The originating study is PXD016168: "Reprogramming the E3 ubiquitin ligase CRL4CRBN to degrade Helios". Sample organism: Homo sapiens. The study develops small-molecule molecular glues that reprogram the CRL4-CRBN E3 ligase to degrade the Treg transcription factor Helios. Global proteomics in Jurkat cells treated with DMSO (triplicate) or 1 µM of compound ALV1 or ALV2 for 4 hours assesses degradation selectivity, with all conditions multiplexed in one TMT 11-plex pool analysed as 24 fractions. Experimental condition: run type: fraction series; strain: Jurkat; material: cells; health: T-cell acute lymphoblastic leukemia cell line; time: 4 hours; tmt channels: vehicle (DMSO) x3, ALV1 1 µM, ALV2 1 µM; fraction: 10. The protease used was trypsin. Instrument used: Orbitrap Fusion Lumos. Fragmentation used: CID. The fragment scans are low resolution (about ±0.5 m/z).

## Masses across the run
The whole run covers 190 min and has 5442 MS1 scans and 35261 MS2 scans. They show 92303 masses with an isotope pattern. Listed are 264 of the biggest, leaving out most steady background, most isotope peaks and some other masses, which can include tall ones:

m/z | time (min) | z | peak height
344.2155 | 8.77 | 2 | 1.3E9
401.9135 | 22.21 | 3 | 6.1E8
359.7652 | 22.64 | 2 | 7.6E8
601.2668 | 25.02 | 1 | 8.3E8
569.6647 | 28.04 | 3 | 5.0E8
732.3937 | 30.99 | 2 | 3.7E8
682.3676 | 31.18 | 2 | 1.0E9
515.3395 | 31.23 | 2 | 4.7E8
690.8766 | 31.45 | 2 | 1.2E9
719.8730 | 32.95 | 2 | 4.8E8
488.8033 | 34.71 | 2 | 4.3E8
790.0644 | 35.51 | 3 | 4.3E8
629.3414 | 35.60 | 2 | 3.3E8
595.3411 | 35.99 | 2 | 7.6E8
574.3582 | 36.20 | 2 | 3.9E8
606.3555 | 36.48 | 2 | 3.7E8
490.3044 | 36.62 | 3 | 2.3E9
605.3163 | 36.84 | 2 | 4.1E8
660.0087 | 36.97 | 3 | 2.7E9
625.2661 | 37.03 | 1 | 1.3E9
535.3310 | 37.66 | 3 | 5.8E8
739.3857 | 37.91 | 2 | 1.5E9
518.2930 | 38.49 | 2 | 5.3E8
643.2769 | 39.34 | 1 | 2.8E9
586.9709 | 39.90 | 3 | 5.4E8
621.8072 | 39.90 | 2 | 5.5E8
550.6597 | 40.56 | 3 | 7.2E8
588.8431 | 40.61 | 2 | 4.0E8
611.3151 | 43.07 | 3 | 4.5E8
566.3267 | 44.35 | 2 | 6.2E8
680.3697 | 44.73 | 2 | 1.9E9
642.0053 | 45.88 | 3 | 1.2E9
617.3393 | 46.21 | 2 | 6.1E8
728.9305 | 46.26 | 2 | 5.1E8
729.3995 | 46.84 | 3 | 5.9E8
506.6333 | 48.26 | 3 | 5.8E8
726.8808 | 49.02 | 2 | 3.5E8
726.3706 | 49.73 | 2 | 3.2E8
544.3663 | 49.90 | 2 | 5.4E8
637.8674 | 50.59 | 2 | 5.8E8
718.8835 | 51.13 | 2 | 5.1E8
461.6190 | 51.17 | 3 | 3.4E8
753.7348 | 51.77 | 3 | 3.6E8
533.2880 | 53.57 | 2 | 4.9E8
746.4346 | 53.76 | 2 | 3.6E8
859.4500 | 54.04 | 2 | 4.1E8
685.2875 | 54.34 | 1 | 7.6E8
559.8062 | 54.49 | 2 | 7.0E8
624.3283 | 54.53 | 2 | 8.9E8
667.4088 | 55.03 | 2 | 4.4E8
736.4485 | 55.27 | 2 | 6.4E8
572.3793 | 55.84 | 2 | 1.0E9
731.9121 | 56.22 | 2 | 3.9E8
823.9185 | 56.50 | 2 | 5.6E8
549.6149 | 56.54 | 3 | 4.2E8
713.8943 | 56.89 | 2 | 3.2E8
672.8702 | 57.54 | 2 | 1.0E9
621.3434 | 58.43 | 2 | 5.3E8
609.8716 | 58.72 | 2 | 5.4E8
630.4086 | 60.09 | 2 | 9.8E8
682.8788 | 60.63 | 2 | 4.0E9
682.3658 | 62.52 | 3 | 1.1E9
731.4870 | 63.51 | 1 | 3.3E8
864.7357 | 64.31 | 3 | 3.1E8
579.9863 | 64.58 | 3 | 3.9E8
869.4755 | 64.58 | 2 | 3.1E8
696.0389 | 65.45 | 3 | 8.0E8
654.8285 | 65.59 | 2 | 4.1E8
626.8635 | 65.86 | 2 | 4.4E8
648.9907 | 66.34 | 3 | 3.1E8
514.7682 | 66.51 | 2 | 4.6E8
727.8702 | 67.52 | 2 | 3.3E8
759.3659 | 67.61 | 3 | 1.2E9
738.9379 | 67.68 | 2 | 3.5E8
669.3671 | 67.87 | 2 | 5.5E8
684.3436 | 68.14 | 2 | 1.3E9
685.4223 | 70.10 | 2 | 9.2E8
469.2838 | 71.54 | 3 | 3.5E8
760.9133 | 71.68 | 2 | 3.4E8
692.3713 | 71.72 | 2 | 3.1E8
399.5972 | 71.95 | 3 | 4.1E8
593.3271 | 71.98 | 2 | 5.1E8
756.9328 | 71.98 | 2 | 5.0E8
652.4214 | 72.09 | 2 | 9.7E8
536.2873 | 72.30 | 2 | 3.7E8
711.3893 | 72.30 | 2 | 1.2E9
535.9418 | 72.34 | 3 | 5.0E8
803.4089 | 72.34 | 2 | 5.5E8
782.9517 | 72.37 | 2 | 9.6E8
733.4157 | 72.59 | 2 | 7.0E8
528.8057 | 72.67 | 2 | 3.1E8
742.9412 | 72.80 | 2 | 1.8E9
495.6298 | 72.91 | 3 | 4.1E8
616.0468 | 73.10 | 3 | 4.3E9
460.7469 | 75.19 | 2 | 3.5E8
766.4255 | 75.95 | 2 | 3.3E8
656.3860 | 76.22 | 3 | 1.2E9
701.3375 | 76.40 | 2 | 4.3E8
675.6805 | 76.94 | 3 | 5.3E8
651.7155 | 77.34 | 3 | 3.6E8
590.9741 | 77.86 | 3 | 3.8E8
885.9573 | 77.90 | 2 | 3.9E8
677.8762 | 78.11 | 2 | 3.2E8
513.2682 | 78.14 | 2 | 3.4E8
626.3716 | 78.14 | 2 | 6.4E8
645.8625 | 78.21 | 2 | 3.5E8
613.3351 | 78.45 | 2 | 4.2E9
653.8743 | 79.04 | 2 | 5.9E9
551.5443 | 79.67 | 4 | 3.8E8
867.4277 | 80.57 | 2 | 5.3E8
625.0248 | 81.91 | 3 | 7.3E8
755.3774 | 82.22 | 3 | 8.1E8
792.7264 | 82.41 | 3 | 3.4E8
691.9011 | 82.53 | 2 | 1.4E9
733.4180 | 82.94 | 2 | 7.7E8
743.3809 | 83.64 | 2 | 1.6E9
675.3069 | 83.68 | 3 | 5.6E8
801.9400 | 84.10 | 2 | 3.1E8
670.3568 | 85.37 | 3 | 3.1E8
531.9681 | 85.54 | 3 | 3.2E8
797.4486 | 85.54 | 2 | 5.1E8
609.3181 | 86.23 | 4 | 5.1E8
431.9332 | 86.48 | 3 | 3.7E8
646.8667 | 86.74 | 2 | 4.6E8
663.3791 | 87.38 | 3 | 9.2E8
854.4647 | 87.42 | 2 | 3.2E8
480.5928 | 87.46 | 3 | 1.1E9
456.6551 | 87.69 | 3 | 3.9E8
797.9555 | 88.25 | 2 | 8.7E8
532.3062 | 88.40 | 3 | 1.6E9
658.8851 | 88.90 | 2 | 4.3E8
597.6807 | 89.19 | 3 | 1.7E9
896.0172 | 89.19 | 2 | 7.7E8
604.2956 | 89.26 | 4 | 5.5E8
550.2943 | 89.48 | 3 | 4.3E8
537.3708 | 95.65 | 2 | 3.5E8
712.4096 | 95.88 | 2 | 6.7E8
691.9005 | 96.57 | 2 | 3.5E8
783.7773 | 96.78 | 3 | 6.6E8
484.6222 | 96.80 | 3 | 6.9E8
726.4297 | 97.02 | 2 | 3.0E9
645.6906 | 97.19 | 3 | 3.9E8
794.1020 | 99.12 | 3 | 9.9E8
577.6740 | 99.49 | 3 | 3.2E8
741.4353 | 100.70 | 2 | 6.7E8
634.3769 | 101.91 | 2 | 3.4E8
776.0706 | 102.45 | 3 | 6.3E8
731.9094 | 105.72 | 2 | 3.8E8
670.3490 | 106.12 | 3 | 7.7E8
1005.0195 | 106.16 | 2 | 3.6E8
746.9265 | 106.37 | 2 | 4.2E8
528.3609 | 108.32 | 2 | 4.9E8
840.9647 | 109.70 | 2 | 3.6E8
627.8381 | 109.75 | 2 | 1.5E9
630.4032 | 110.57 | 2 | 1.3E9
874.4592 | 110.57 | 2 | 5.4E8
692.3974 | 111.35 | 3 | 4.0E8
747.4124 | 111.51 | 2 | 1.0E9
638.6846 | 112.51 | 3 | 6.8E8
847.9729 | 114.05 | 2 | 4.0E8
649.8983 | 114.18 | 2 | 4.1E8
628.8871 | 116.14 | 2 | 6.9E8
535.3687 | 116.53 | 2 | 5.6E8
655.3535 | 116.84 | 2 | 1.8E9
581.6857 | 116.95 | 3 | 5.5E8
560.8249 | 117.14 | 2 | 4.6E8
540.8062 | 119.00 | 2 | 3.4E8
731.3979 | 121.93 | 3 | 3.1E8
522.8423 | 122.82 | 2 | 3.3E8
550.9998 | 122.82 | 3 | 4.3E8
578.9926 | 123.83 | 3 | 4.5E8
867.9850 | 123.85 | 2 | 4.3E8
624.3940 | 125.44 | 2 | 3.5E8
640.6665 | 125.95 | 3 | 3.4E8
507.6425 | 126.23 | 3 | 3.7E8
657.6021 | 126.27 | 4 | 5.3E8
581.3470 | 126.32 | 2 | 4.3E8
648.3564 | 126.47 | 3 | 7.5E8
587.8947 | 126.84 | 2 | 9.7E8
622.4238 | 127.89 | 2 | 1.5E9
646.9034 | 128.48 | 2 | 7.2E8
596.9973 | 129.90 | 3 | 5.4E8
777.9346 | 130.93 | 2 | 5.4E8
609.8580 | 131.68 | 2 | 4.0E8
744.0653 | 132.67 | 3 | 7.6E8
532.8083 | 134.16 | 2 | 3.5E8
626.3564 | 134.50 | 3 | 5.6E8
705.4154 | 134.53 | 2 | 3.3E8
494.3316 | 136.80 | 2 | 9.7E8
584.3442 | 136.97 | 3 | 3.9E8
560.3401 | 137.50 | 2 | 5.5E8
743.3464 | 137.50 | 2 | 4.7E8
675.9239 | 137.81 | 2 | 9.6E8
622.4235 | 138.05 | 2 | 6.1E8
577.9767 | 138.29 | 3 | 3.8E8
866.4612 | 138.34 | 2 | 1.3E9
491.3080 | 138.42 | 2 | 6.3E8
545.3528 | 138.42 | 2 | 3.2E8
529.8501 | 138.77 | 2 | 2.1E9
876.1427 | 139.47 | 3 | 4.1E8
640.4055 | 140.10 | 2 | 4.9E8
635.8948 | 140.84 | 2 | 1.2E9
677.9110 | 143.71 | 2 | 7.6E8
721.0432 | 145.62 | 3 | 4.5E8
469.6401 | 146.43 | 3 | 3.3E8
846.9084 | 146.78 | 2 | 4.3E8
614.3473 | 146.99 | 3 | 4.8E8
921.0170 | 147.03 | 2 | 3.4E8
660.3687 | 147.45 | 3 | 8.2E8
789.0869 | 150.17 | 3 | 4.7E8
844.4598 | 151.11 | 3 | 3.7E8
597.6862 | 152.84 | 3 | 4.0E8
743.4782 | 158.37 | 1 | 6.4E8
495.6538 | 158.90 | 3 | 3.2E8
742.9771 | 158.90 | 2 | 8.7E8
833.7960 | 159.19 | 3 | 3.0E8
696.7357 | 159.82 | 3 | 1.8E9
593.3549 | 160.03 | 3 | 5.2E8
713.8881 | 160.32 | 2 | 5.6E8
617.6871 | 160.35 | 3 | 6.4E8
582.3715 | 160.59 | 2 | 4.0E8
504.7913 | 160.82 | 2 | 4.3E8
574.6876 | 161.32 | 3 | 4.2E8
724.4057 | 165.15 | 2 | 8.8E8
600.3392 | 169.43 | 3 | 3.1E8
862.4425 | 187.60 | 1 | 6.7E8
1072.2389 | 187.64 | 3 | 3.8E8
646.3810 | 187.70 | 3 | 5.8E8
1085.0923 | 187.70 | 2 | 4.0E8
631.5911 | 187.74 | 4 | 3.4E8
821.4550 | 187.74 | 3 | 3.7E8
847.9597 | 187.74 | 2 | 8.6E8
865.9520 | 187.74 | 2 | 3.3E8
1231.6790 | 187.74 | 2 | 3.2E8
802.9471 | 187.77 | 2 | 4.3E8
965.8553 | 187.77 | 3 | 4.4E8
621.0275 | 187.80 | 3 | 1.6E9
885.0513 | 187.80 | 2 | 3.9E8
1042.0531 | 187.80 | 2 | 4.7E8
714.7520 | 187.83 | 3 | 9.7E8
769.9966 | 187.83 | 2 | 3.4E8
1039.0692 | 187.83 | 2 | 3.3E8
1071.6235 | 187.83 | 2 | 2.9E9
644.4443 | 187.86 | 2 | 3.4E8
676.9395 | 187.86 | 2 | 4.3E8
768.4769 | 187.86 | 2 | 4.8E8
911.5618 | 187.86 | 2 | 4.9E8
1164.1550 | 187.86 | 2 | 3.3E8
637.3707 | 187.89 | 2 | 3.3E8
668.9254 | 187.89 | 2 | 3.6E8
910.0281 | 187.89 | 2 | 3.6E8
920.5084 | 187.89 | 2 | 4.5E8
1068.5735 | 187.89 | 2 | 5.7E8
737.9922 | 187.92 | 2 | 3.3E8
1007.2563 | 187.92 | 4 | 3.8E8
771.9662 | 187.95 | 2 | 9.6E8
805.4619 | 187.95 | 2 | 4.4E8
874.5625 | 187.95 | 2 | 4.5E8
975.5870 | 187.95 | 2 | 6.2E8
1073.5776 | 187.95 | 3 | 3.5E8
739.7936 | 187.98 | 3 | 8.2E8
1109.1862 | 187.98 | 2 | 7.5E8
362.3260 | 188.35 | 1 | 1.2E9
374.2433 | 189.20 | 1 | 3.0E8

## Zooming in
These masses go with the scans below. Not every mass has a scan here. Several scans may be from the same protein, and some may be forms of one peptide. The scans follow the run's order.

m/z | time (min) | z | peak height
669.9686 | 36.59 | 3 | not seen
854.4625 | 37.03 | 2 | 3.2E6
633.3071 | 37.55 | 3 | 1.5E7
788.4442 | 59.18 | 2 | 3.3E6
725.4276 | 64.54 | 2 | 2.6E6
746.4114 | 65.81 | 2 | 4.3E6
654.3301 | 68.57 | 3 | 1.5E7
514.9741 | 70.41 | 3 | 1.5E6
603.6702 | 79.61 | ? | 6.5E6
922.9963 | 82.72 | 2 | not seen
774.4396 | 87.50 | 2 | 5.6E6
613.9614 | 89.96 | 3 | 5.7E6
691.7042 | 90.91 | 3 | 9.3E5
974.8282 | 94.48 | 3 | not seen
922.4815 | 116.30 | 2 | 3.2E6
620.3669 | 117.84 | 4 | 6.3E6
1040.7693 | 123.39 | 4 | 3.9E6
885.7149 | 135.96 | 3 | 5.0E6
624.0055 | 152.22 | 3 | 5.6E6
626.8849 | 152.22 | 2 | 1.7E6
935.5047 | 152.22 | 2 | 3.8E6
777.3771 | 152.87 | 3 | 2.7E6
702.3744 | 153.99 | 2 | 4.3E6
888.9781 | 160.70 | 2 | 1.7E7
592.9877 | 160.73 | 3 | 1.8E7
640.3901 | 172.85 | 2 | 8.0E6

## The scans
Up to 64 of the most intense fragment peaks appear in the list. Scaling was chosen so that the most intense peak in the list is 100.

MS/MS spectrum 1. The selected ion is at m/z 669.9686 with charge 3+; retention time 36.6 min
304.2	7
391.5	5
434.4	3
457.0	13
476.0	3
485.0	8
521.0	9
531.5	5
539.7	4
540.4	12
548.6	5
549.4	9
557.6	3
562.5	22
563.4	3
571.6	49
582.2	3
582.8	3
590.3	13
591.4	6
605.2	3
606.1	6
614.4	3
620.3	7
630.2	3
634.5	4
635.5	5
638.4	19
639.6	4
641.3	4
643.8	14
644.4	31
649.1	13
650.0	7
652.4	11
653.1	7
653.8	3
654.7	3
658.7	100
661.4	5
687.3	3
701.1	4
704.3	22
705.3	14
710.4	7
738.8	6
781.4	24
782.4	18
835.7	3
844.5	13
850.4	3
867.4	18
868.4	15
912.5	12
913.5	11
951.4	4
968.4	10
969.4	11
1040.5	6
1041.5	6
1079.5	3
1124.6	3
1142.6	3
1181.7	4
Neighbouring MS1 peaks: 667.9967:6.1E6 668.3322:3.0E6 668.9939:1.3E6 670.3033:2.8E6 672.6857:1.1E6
Likeliest peptide: (tmt)-TYTDAMQTYNGNDER (0.99)
Labelled peaks: {"y2": 304.2, "y7++": 434.4, "b6++": 457.0, "b7++": 521.0, "b8-H2O++": 562.5, "b8++": 571.6, "y5": 590.3, "y5 M+1": 591.4, "y10++": 614.4, "b9-H2O++": 643.8, "y6-NH3": 687.3, "y6": 704.3, "b4": 710.4, "b5": 781.4, "y7-NH3": 850.4, "y7": 867.4, "b6": 912.5, "y8-NH3": 951.4, "y8": 968.4, "b7": 1040.5, "y9-NH3": 1079.5, "b8-NH3": 1124.6}

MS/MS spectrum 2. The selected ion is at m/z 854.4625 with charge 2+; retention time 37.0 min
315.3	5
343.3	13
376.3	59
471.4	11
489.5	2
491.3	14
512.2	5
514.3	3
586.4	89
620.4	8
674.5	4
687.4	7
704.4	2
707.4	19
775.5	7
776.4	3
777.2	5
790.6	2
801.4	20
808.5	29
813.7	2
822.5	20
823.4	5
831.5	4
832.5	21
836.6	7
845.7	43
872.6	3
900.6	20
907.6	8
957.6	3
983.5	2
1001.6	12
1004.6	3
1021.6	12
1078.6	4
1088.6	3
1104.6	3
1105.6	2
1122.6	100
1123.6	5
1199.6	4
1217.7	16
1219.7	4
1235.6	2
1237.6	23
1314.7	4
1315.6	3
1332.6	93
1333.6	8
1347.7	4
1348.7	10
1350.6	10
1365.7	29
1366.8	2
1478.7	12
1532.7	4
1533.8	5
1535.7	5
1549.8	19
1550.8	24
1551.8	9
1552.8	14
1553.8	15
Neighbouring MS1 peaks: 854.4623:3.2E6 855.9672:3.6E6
Likeliest peptide: (tmt)-IQDTNVTSEDK(tmt) (0.99)
Labelled peaks: {"a1": 315.3, "b1": 343.3, "y1": 376.3, "b2": 471.4, "y2": 491.3, "b3": 586.4, "y3": 620.4, "b4": 687.4, "y4": 707.4, "y5-H2O": 790.6, "b5": 801.4, "y5": 808.5, "precursor-H2O++": 845.7, "a6": 872.6, "b6": 900.6, "y6": 907.6, "b7-H2O": 983.5, "b7": 1001.6, "y7-NH3": 1004.6, "y7": 1021.6, "b8": 1088.6, "y8-H2O": 1104.6, "y8": 1122.6, "y8 M+1": 1123.6, "b9-H2O": 1199.6, "b9": 1217.7, "y9-H2O": 1219.7, "y9": 1237.6, "b10-H2O": 1314.7, "b10": 1332.6, "b10 M+1": 1333.6, "y10-H2O": 1347.7, "y10-NH3": 1348.7, "y10": 1365.7, "y10 M+1": 1366.8}

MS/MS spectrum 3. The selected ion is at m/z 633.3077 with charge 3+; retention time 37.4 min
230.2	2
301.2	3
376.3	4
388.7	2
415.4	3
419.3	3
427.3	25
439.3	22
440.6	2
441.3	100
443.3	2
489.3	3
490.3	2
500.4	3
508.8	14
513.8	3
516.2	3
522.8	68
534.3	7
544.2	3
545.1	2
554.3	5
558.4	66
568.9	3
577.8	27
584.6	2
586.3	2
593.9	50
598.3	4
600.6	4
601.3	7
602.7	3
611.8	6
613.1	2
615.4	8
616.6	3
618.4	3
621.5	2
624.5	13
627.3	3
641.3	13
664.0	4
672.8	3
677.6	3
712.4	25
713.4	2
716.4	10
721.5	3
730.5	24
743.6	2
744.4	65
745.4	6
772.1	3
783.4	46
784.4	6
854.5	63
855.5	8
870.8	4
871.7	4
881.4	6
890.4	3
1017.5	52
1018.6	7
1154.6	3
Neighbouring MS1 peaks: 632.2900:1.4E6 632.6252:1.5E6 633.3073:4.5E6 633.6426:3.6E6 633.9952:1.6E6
Likeliest peptide: (tmt)-GC(cam)SPLHYAAASDTYR (0.99)
Labelled peaks: {"y3": 439.3, "b6++": 441.3, "b7++": 522.8, "b3": 534.3, "y4": 554.3, "b8++": 558.4, "y10++": 577.8, "b9++": 593.9, "y5": 641.3, "b11++": 672.8, "y6": 712.4, "y6 M+1": 713.4, "a5": 716.4, "b12++": 730.5, "b5": 744.4, "b5 M+1": 745.4, "y7": 783.4, "y7 M+1": 784.4, "y8": 854.5, "y8 M+1": 855.5, "b6": 881.4, "y9": 1017.5, "y9 M+1": 1018.6, "y10": 1154.6}

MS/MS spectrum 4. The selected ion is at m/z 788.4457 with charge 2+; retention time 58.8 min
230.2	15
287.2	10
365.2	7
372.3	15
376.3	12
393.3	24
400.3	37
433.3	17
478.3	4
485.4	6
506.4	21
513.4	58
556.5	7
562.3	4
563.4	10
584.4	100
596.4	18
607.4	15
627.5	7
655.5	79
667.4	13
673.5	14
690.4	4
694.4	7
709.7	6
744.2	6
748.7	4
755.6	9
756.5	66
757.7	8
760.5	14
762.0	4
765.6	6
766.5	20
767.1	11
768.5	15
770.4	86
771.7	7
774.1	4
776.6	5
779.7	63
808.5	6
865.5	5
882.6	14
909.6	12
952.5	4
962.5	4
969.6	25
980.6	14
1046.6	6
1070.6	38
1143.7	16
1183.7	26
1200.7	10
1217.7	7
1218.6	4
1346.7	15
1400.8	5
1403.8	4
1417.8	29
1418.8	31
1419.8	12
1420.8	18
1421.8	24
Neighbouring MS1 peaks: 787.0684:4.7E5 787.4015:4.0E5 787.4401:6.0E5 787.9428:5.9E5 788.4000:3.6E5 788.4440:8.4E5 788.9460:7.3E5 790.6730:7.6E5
Likeliest peptide: (tmt)-YLTSNTAYGK(tmt) (0.99)
Labelled peaks: {"a1": 365.2, "y1": 376.3, "b1": 393.3, "y2": 433.3, "a2": 478.3, "y7++": 485.4, "b2": 506.4, "y3": 596.4, "b3": 607.4, "y4": 667.4, "b4": 694.4, "y5": 768.5, "precursor-H2O++": 779.7, "b5": 808.5, "y6-NH3": 865.5, "y6": 882.6, "b6": 909.6, "b7-H2O": 962.5, "y7": 969.6, "b7": 980.6, "y8": 1070.6, "b8": 1143.7, "y9": 1183.7, "b9": 1200.7}

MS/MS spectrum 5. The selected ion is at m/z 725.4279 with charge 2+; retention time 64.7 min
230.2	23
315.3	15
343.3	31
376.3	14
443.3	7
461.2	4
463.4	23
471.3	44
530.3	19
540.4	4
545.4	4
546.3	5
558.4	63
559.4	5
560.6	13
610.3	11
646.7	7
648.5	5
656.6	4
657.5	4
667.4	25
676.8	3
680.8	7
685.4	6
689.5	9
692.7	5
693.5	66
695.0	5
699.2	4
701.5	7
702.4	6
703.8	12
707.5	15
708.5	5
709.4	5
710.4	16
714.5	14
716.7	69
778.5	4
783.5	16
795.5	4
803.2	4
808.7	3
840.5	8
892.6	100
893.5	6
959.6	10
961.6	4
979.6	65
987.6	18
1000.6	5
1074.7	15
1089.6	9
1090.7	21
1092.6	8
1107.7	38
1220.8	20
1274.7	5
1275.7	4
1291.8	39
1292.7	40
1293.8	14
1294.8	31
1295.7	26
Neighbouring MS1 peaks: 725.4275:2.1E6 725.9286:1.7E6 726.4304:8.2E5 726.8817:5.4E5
Likeliest peptide: (tmt)-LQSPQGFSK(tmt) (0.99)
Labelled peaks: {"a1": 315.3, "b1": 343.3, "y1": 376.3, "a2": 443.3, "y2": 463.4, "b2": 471.3, "a3": 530.3, "b3-H2O": 540.4, "y8-H2O++": 545.4, "b3": 558.4, "b3 M+1": 559.4, "y3": 610.3, "y4": 667.4, "precursor-H2O++": 716.7, "y5-NH3": 778.5, "b5": 783.5, "y5": 795.5, "b6": 840.5, "y6": 892.6, "y6 M+1": 893.5, "a7": 959.6, "y7-H2O": 961.6, "y7": 979.6, "b7": 987.6, "b8": 1074.7, "y8-H2O": 1089.6, "y8-NH3": 1090.7, "y8": 1107.7}

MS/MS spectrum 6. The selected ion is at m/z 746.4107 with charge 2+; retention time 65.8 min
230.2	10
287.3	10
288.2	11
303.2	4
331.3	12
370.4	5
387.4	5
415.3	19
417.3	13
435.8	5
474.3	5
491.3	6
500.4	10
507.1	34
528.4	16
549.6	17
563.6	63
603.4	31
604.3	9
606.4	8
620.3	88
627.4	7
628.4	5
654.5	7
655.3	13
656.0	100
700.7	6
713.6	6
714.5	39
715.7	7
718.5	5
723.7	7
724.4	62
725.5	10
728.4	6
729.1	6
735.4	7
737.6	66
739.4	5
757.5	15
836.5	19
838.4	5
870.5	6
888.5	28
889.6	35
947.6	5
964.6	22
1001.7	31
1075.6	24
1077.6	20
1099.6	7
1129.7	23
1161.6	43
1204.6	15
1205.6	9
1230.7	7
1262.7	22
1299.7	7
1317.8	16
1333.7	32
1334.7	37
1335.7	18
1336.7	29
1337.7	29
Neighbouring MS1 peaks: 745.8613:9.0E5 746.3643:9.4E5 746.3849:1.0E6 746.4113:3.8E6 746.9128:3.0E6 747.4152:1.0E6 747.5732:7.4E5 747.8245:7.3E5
Likeliest peptide: (tmt)-GQLQTMLQTSR (0.99)
Labelled peaks: {"b1": 287.3, "a2": 387.4, "b2": 415.3, "y4-NH3": 474.3, "y4": 491.3, "a3": 500.4, "b3": 528.4, "y10++": 603.4, "y6-NH3": 718.5, "y6": 735.4, "precursor-H2O++": 737.6, "b5-H2O": 739.4, "b5": 757.5, "y7": 836.5, "b6-H2O": 870.5, "b6": 888.5, "y8-NH3": 947.6, "y8": 964.6, "b7": 1001.7, "y9": 1077.6, "b8": 1129.7, "y10": 1205.6, "b9": 1230.7, "b10-H2O": 1299.7, "b10": 1317.8}

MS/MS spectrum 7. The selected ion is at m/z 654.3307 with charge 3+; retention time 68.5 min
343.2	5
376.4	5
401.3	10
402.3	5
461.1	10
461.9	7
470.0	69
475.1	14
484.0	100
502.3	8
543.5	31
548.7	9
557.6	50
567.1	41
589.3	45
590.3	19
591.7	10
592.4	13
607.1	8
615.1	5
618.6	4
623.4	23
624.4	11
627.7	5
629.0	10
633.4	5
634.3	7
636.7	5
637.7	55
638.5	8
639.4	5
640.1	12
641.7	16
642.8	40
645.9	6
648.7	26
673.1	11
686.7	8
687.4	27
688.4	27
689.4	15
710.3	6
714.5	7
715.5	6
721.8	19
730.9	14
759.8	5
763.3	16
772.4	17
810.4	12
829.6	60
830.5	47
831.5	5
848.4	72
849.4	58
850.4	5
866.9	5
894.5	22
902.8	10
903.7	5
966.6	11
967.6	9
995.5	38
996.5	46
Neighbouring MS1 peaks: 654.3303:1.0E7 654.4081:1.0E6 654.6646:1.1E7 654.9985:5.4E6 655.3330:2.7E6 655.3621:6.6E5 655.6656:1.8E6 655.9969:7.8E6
Likeliest peptide: (tmt)-ITVGNDHFC(cam)VSTPER (0.99)
Labelled peaks: {"b1": 343.2, "y3": 401.3, "b7++": 484.0, "y4": 502.3, "b3": 543.5, "b8++": 557.6, "y9++": 567.1, "y5": 589.3, "y5 M+1": 590.3, "b9++": 637.7, "y6": 688.4, "y6 M+1": 689.4, "b5": 714.5, "b6 or b13++": 829.6, "y7": 848.4, "b7": 966.6, "y8": 995.5}

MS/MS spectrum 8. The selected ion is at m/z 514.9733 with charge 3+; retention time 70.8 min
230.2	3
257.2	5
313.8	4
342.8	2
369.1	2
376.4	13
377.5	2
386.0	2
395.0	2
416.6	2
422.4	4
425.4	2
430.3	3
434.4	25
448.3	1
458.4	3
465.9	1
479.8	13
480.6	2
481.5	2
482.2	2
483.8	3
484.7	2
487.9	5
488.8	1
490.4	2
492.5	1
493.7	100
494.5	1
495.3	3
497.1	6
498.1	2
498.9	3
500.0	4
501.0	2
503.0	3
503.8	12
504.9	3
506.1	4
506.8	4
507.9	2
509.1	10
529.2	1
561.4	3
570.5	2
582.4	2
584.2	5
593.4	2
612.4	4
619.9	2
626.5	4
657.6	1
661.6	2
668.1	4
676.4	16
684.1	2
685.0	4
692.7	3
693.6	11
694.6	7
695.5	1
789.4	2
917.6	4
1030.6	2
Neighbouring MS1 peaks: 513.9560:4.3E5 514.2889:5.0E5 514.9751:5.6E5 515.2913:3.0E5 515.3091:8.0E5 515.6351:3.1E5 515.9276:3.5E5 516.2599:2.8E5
Likeliest peptide: (tmt)-M(ox)IADLQLHK(tmt) (0.99)
Labelled peaks: {"y2++": 257.2, "y1": 376.4, "y1 M+1": 377.5, "y5++": 434.4, "precursor-H2O+++": 509.1, "b3": 561.4, "y3": 626.5, "b4": 676.4, "b6": 917.6, "b7": 1030.6}

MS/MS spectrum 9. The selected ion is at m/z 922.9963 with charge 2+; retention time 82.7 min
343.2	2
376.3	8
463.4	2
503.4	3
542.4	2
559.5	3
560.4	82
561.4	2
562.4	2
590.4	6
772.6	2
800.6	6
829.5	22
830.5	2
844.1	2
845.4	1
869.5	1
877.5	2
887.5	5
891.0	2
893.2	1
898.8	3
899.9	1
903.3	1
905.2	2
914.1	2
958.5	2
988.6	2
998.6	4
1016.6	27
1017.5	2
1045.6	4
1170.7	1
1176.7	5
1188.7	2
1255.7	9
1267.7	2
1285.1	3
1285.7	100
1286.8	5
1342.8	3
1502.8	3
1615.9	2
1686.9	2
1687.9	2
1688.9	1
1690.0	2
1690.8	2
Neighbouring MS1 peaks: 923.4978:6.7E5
Likeliest peptide: (tmt)-LC(cam)SPLSEPGDPSK(tmt) (0.99)
Labelled peaks: {"y1": 376.3, "y2": 463.4, "b2": 503.4, "y3": 560.4, "y3 M+1": 561.4, "b3": 590.4, "b5": 800.6, "y6": 829.5, "y6 M+1": 830.5, "b6-H2O": 869.5, "b6": 887.5, "precursor-H2O++": 914.1, "b7-H2O": 998.6, "b7": 1016.6, "b7 M+1": 1017.5, "y8": 1045.6, "b9": 1170.7, "y10": 1255.7, "b10-H2O": 1267.7, "b10": 1285.7, "b10 M+1": 1286.8, "y11": 1342.8, "y12": 1502.8}

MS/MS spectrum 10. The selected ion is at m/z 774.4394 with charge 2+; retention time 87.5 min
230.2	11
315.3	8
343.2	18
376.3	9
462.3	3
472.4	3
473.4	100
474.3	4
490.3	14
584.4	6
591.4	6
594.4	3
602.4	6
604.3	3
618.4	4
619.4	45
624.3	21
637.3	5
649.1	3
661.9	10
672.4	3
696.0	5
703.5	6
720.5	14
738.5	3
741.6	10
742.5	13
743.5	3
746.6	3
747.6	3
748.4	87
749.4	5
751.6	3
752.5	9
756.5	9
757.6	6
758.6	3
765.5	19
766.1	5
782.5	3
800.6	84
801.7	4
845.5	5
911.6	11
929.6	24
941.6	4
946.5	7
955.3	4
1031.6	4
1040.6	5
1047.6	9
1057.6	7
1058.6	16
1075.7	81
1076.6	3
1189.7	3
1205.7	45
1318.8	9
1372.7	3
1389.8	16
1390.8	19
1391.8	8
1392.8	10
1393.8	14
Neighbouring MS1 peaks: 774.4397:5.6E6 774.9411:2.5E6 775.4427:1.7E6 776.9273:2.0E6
Likeliest peptide: (tmt)-IFQ(deam)EPTEPK(tmt) (0.99)
Labelled peaks: {"a1": 315.3, "b1": 343.2, "y1": 376.3, "a2": 462.3, "b2-H2O": 472.4, "y2": 473.4, "y2 M+1": 474.3, "b2": 490.3, "y3-H2O": 584.4, "a3": 591.4, "y8-H2O++": 594.4, "b3": 619.4, "y4": 703.5, "a4": 720.5, "b4": 748.4, "b4 M+1": 749.4, "precursor-H2O++": 765.5, "y5-H2O": 782.5, "y5": 800.6, "y5 M+1": 801.7, "b5": 845.5, "y6-H2O": 911.6, "y6": 929.6, "b6": 946.5, "y7-H2O": 1040.6, "a7": 1047.6, "b7-H2O": 1057.6, "y7": 1058.6, "b7": 1075.7, "b7 M+1": 1076.6, "y8": 1205.7}

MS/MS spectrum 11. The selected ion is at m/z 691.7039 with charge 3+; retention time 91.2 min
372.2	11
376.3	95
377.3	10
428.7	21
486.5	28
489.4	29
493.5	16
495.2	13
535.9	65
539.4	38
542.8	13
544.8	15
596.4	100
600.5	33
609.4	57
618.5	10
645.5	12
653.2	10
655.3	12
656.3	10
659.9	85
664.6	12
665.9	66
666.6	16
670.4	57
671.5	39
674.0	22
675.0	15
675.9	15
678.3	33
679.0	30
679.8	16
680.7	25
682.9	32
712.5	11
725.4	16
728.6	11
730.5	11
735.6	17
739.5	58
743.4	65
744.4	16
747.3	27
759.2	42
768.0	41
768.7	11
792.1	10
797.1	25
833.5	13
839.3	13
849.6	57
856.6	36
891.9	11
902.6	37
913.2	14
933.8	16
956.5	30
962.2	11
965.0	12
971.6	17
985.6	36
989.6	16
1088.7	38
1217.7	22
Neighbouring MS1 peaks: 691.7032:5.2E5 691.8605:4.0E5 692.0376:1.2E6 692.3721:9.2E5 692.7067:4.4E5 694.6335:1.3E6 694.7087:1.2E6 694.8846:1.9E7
Likeliest peptide: (tmt)-SLSQEGASVEIM(ox)GYK(tmt) (0.99)
Labelled peaks: {"y4++": 372.2, "y1": 376.3, "y1 M+1": 377.3, "b8-H2O++": 486.5, "a3": 489.4, "y6++": 493.5, "b9-H2O++": 535.9, "y2": 539.4, "y7++": 542.8, "b9++": 544.8, "y3": 596.4, "b10-H2O++": 600.5, "b10++": 609.4, "b4": 645.5, "b11++": 665.9, "y4-H2O": 725.4, "b12-H2O++": 730.5, "b12++": 739.5, "y4": 743.4, "y4 M+1": 744.4, "b13++": 768.0, "b14++": 849.6, "y5": 856.6, "b7": 902.6, "b8-H2O": 971.6, "y6": 985.6, "b8": 989.6, "b9": 1088.7, "b10": 1217.7}

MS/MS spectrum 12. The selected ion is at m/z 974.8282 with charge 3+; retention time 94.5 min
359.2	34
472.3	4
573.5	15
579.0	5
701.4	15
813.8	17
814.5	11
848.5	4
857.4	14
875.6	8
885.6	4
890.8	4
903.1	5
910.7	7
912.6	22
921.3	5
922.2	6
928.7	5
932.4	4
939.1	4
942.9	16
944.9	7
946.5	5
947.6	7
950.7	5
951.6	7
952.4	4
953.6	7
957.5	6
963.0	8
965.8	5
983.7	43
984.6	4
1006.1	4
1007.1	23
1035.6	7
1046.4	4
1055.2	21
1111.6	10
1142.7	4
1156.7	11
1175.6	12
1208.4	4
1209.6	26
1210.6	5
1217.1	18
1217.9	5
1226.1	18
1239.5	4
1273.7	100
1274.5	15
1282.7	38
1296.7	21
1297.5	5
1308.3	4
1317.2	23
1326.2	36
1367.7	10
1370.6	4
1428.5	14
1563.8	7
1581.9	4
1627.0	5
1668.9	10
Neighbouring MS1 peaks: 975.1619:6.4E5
Likeliest peptide: (tmt)-PVQETQAPESPGENSEQALQTLSPR (0.99)
Labelled peaks: {"y3": 359.2, "y4": 472.3, "y5": 573.5, "y6": 701.4, "y15++": 813.8, "y7": 814.5, "y16-H2O++": 848.5, "y16++": 857.4, "y8": 885.6, "b6": 912.6, "y17++": 922.2, "b16-H2O++": 946.5, "b7": 983.7, "b7 M+1": 984.6, "y19++": 1006.1, "b18++": 1055.2, "b19++ or y21-H2O++": 1111.6, "y10": 1142.7, "b20++": 1175.6, "b9": 1209.6, "b9 M+1": 1210.6, "b21-H2O++": 1217.1, "b21++": 1226.1, "b22-H2O++": 1273.7, "b22++": 1282.7, "b10": 1296.7, "b23-H2O++": 1317.2, "b23++": 1326.2}

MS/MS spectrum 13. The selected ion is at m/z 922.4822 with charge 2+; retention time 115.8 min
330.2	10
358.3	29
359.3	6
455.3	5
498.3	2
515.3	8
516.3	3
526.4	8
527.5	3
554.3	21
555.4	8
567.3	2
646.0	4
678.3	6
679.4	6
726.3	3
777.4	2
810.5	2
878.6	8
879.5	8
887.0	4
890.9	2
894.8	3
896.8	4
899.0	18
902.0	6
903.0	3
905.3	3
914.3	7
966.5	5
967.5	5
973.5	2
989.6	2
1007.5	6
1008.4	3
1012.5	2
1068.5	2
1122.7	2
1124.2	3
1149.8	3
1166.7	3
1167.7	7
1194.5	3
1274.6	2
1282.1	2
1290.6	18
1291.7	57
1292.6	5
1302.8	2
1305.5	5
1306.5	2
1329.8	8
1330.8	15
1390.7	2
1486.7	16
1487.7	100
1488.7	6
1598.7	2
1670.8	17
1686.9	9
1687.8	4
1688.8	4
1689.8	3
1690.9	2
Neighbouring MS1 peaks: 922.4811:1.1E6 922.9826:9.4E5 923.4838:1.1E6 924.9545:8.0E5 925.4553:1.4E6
Likeliest peptide: (tmt)-QPVPWETVYPGADR (0.99)
Labelled peaks: {"a1": 330.2, "b1": 358.3, "b1 M+1": 359.3, "b2": 455.3, "y5-NH3": 498.3, "y5": 515.3, "y5 M+1": 516.3, "a3": 526.4, "b3": 554.3, "b3 M+1": 555.4, "y11++": 646.0, "y6": 678.3, "y7": 777.4, "y8": 878.6, "b6": 966.5, "y9-H2O": 989.6, "y9": 1007.5, "y9 M+1": 1008.4, "b8": 1166.7, "y11": 1290.6, "b9": 1329.8, "y13": 1486.7}

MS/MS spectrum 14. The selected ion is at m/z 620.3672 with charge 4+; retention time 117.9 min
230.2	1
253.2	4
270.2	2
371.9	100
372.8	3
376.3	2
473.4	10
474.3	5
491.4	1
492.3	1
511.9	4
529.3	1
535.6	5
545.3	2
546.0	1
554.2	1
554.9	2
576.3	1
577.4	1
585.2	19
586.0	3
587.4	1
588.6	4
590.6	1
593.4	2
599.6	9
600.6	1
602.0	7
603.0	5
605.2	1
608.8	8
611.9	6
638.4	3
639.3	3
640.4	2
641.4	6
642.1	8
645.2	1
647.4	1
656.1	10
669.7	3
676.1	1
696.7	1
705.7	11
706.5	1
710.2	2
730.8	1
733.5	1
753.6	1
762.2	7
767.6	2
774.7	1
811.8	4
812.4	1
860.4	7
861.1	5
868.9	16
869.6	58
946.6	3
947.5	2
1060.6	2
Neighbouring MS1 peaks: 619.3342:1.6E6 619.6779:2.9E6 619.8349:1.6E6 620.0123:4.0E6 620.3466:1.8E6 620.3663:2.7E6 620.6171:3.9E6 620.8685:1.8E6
Likeliest peptide: (tmt)-SLVSGGTDNHLVLVDLRPK(tmt) (0.99)
Labelled peaks: {"y4++": 371.9, "y1": 376.3, "y2": 473.4, "y7++": 535.6, "y8++": 585.2, "b10++": 599.6, "y9++": 641.4, "b11++": 656.1, "b12++": 705.7, "y10++": 710.2, "b13++": 762.2, "b14++": 811.8, "b15++": 868.9, "b8": 946.6, "b8 M+1": 947.5, "b9": 1060.6}

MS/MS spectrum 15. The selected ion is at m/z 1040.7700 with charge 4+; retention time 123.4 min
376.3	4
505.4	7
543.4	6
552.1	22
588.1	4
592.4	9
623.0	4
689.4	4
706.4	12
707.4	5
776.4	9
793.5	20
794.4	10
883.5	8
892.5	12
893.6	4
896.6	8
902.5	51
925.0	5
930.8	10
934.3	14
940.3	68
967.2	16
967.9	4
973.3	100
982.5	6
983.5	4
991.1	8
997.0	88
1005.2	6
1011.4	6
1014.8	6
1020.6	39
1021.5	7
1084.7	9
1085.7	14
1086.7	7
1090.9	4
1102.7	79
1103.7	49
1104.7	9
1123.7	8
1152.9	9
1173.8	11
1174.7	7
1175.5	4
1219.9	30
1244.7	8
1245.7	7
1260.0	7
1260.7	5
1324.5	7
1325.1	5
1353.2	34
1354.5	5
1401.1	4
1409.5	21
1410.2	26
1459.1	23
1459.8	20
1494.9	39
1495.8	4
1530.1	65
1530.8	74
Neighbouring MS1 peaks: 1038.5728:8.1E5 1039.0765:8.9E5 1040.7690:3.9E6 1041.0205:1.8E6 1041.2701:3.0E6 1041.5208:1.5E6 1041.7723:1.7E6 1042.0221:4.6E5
Likeliest peptide: (tmt)-SSDTSSTSPLNSSASQEELHQDEGLVAAPIVSNSEK(tmt) (0.90)
Labelled peaks: {"y1": 376.3, "y2": 505.4, "y8++": 552.1, "y3": 592.4, "y10++": 623.0, "y4": 706.4, "b6-H2O or y5-NH3": 776.4, "y5": 793.5, "y6": 892.5, "y6 M+1": 893.6, "b8": 982.5, "b8 M+1": 983.5, "y8-H2O": 1084.7, "y8-NH3": 1085.7, "y8-NH3 M+1": 1086.7, "y8": 1102.7, "y8 M+1": 1103.7, "y9": 1173.8, "y10": 1244.7, "y10 M+1": 1245.7, "b25++": 1409.5, "b26++": 1459.1, "b28++": 1530.1}

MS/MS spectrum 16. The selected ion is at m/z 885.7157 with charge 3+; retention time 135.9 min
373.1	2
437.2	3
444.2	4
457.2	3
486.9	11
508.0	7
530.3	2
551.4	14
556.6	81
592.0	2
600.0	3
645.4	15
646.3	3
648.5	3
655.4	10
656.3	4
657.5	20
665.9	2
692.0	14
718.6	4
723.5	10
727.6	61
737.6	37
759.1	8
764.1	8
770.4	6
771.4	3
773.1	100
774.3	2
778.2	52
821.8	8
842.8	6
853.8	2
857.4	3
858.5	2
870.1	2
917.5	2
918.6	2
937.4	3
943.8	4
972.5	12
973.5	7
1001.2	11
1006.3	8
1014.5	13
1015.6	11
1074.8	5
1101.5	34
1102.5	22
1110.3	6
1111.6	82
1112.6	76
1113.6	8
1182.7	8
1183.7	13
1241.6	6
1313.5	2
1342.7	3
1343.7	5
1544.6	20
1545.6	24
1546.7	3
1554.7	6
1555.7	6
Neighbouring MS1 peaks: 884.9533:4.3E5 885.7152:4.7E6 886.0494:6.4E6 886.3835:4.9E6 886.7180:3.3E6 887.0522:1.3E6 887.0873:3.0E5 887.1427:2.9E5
Likeliest peptide: (tmt)-YHDPDDEPDC(cam)APPFDFAFDR (0.99)
Labelled peaks: {"y3": 437.2, "b6++": 486.9, "b2": 530.3, "b7++": 551.4, "y9++": 556.6, "y10++": 592.0, "b8++": 600.0, "b3": 645.4, "b3 M+1": 646.3, "y5": 655.4, "y5 M+1": 656.3, "b9++": 657.5, "b10++": 737.6, "y6": 770.4, "y6 M+1": 771.4, "b11++": 773.1, "y13++": 778.2, "b5": 857.4, "b13++": 870.1, "y7": 917.5, "b6": 972.5, "b6 M+1": 973.5, "b15++": 1001.2, "y17++": 1006.3, "y8": 1014.5, "b7": 1101.5, "b7 M+1": 1102.5, "y9": 1111.6, "y10": 1182.7, "b18++": 1183.7, "b9": 1313.5, "y11": 1342.7, "b11": 1544.6, "y13": 1554.7, "y13 M+1": 1555.7}

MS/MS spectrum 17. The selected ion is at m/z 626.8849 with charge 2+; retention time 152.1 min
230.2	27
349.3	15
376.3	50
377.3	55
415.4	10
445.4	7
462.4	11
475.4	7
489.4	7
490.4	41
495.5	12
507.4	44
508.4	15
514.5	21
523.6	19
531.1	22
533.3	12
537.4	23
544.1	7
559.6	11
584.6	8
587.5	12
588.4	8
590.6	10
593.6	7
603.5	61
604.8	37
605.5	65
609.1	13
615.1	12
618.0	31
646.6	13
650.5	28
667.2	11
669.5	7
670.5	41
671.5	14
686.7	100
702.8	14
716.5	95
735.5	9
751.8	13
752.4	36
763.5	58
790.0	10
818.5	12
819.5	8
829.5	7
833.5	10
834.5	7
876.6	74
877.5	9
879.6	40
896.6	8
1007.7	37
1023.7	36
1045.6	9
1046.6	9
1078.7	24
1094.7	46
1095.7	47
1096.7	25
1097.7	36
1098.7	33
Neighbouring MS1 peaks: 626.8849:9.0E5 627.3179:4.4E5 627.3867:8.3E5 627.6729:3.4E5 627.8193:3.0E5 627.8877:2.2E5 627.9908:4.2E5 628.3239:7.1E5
Likeliest peptide: (tmt)-FILLYQAR (0.99)
Labelled peaks: {"a1": 349.3, "b1": 377.3, "a2": 462.4, "b2": 490.4, "y4": 537.4, "b3": 603.5, "precursor-H2O++": 618.0, "y5": 650.5, "b4": 716.5, "y6": 763.5, "y7": 876.6, "y7 M+1": 877.5, "b5": 879.6, "b6": 1007.7, "b7": 1078.7}

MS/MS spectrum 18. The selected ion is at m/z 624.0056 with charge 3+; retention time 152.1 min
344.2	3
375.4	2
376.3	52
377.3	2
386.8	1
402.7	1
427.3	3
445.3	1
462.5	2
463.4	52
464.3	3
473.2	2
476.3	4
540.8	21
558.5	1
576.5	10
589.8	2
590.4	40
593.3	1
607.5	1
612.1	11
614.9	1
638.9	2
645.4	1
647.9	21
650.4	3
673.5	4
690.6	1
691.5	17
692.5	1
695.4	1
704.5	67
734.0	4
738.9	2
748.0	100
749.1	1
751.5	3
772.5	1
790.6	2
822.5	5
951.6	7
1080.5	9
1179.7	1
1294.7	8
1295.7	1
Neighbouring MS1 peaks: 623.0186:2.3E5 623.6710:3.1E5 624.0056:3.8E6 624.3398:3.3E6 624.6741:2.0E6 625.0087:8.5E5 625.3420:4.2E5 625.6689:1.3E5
Likeliest peptide: (tmt)-SFWTAEEVDLSK(tmt) (0.99)
Labelled peaks: {"y1": 376.3, "y1 M+1": 377.3, "y2": 463.4, "b6++": 476.3, "b7++": 540.8, "y3": 576.5, "b8++": 590.4, "b9++": 647.9, "b3": 650.4, "y4-H2O": 673.5, "y4": 691.5, "y4 M+1": 692.5, "b11-H2O++": 738.9, "b11++": 748.0, "b4": 751.5, "b5": 822.5, "b6": 951.6, "b7": 1080.5, "b8": 1179.7, "b9": 1294.7, "b9 M+1": 1295.7}

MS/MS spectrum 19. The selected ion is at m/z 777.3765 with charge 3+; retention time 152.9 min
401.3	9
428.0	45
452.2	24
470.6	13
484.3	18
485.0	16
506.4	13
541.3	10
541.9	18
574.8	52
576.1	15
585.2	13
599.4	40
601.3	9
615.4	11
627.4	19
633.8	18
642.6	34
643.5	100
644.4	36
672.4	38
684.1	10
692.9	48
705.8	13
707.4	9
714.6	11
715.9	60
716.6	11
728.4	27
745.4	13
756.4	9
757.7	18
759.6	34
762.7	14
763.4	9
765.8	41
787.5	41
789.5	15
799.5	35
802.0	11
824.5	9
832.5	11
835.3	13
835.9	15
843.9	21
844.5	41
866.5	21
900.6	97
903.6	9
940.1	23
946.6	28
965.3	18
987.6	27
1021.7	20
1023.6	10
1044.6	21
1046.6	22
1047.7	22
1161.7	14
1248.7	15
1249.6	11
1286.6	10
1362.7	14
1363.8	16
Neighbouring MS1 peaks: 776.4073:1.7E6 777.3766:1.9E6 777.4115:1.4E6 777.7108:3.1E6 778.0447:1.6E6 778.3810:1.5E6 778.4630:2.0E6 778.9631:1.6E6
Likeliest peptide: (tmt)-EELN(deam)AISGPNEFAEFYNR (0.98)
Labelled peaks: {"y3": 452.2, "y4": 599.4, "b3": 601.3, "y11++": 672.4, "b11-H2O++": 684.1, "b11++": 692.9, "y12++": 715.9, "y5": 728.4, "b12-H2O++": 757.7, "b5": 787.5, "y6": 799.5, "b13++": 802.0, "b14++": 866.5, "b6": 900.6, "b15++": 940.1, "y7": 946.6, "b7": 987.6, "b16++": 1021.7, "b8": 1044.6, "y10": 1286.6}

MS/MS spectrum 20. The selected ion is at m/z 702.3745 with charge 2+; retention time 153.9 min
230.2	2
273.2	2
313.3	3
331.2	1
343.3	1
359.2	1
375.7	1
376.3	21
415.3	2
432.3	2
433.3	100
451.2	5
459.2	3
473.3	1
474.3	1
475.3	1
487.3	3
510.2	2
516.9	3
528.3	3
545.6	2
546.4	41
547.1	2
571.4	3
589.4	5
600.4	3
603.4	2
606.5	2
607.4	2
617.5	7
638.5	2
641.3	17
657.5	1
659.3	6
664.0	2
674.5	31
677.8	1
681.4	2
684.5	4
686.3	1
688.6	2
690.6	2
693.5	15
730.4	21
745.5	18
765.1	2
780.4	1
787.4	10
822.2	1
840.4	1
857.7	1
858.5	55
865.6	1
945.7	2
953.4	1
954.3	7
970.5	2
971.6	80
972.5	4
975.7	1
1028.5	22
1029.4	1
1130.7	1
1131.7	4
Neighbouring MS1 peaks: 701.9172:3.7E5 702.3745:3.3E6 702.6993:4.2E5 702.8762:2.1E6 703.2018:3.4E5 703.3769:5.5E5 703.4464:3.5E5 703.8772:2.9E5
Likeliest peptide: unknown

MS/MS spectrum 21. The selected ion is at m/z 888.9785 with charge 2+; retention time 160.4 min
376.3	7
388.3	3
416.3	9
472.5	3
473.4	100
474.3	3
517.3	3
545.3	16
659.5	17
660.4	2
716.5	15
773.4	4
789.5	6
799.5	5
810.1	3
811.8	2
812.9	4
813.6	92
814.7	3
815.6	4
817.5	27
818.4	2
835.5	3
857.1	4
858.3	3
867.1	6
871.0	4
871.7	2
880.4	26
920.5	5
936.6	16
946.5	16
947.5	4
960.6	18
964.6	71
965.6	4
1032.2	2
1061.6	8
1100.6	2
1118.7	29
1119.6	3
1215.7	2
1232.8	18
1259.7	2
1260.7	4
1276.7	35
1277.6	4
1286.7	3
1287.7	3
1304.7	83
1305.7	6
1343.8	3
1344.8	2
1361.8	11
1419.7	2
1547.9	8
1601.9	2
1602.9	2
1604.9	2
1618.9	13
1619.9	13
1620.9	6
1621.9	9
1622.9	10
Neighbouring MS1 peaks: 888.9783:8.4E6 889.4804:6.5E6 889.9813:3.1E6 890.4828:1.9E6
Likeliest peptide: (tmt)-WENGTFPGWPK(tmt) (0.99)
Labelled peaks: {"y1": 376.3, "a1": 388.3, "b1": 416.3, "y2": 473.4, "y2 M+1": 474.3, "a2": 517.3, "b2": 545.3, "b3 or y3": 659.5, "y4 or b4": 716.5, "a5": 789.5, "b5-H2O": 799.5, "y5": 813.6, "y5 M+1": 814.7, "b5": 817.5, "b5 M+1": 818.4, "precursor-H2O++": 880.4, "a6": 936.6, "b6-H2O": 946.5, "y6": 960.6, "b6": 964.6, "b6 M+1": 965.6, "y7 or b7": 1061.6, "y8": 1118.7, "y8 M+1": 1119.6, "y9-NH3": 1215.7, "y9": 1232.8, "a9": 1276.7, "b9-H2O": 1286.7, "b9": 1304.7, "b9 M+1": 1305.7, "y10-H2O": 1343.8, "y10": 1361.8}

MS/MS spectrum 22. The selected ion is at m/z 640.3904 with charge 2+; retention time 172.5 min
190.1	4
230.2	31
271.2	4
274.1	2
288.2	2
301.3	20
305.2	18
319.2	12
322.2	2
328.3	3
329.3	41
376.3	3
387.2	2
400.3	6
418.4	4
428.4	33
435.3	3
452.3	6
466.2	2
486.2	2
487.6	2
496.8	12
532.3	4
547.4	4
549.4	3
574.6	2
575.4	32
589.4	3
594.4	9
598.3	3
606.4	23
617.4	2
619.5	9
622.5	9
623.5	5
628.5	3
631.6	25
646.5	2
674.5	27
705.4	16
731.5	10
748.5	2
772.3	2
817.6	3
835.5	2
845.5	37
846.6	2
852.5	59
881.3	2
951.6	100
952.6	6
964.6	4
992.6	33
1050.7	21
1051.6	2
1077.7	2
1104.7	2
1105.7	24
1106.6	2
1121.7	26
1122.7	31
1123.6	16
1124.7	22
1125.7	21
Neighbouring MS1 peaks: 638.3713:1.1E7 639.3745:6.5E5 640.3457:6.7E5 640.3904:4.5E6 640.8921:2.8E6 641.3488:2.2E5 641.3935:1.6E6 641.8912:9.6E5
Likeliest peptide: (tmt)-VVFVGNFLR (0.99)
Labelled peaks: {"y2-NH3": 271.2, "y2": 288.2, "a1": 301.3, "b1": 329.3, "a2": 400.3, "b2": 428.4, "y3": 435.3, "y4-NH3": 532.3, "a3": 547.4, "y4": 549.4, "b3": 575.4, "y5-NH3": 589.4, "y5": 606.4, "precursor-H2O++": 631.6, "b4": 674.5, "y6": 705.4, "b5": 731.5, "a6": 817.6, "y7-NH3": 835.5, "b6": 845.5, "b6 M+1": 846.6, "y7": 852.5, "y8": 951.6, "y8 M+1": 952.6, "a7": 964.6, "b7": 992.6, "a8": 1077.7, "b8": 1105.7, "b8 M+1": 1106.6}

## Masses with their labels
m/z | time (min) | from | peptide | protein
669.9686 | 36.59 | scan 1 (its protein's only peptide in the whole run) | (tmt)-TYTDAMQTYNGNDER | TSPAN7 (rests on one peptide)
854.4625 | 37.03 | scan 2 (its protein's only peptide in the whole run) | (tmt)-IQDTNVTSEDK(tmt) | HAUS4 (rests on one peptide)
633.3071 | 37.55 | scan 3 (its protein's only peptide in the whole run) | (tmt)-GC(cam)SPLHYAAASDTYR | ANKRD52 (rests on one peptide)
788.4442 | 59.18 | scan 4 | (tmt)-YLTSNTAYGK(tmt) | PANK1
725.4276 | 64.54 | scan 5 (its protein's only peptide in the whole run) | (tmt)-LQSPQGFSK(tmt) | SLC25A26 (rests on one peptide)
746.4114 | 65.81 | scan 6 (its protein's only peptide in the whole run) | (tmt)-GQLQTMLQTSR | CNTROB (rests on one peptide)
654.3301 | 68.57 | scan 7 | (tmt)-ITVGNDHFC(cam)VSTPER | ZNF318
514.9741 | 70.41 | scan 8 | (tmt)-M(ox)IADLQLHK(tmt) | PANK1
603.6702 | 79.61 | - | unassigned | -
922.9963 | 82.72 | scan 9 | (tmt)-LC(cam)SPLSEPGDPSK(tmt) | ZNF318
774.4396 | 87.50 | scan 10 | (tmt)-IFQ(deam)EPTEPK(tmt) | RRM2
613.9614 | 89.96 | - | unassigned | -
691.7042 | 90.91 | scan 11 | (tmt)-SLSQEGASVEIM(ox)GYK(tmt) | APOBEC3F
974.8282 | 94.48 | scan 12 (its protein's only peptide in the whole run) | (tmt)-PVQETQAPESPGENSEQALQTLSPR | MAVS (rests on one peptide)
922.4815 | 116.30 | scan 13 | (tmt)-QPVPWETVYPGADR | MAPK7
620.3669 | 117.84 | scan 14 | (tmt)-SLVSGGTDNHLVLVDLRPK(tmt) | SHMT2
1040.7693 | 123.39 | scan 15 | (tmt)-SSDTSSTSPLNSSASQEELHQDEGLVAAPIVSNSEK(tmt) | ZNF318
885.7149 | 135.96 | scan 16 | (tmt)-YHDPDDEPDC(cam)APPFDFAFDR | MAPK7
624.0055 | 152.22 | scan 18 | (tmt)-SFWTAEEVDLSK(tmt) | RRM2 (or a close relative)
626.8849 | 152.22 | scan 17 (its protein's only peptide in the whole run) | (tmt)-FILLYQAR | WDR81 (rests on one peptide)
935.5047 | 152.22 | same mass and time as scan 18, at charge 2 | (tmt)-SFWTAEEVDLSK(tmt) | RRM2 (or a close relative)
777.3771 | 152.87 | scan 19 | (tmt)-EELN(deam)AISGPNEFAEFYNR | SF3A3
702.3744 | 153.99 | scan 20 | unassigned | -
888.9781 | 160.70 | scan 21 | (tmt)-WENGTFPGWPK(tmt) | SF3A3
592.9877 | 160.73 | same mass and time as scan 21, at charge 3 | (tmt)-WENGTFPGWPK(tmt) | SF3A3
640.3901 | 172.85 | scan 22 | (tmt)-VVFVGNFLR | PANK1 (or a close relative)

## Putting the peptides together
- Scans 4, 8 and 22: 3 peptides of Pantothenate kinase 1 (PANK1, Q8TE04). These scans cover residues 276-285, 352-360 and 542-550 of its 598 residues. 1 of the peptides could also come from a close relative.
- Scans 7, 9 and 15: 3 peptides of Zinc finger protein 318 (ZNF318, Q5VUA4). These scans cover residues 150-164, 1609-1644 and 2187-2199 of its 2279 residues.
- Scans 10 and 18: 2 peptides of Ribonucleoside-diphosphate reductase subunit M2 (RRM2, P31350). These scans cover residues 51-59 and 100-111 of its 389 residues. 1 of the peptides could also come from a close relative.
- Scans 13 and 16: 2 peptides of Mitogen-activated protein kinase 7 (MAPK7, Q13164). These scans cover residues 305-318 and 350-369 of its 816 residues.
- Scans 19 and 21: 2 peptides of Splicing factor 3A subunit 3 (SF3A3, Q12874). These scans cover residues 70-87 and 221-231 of its 501 residues.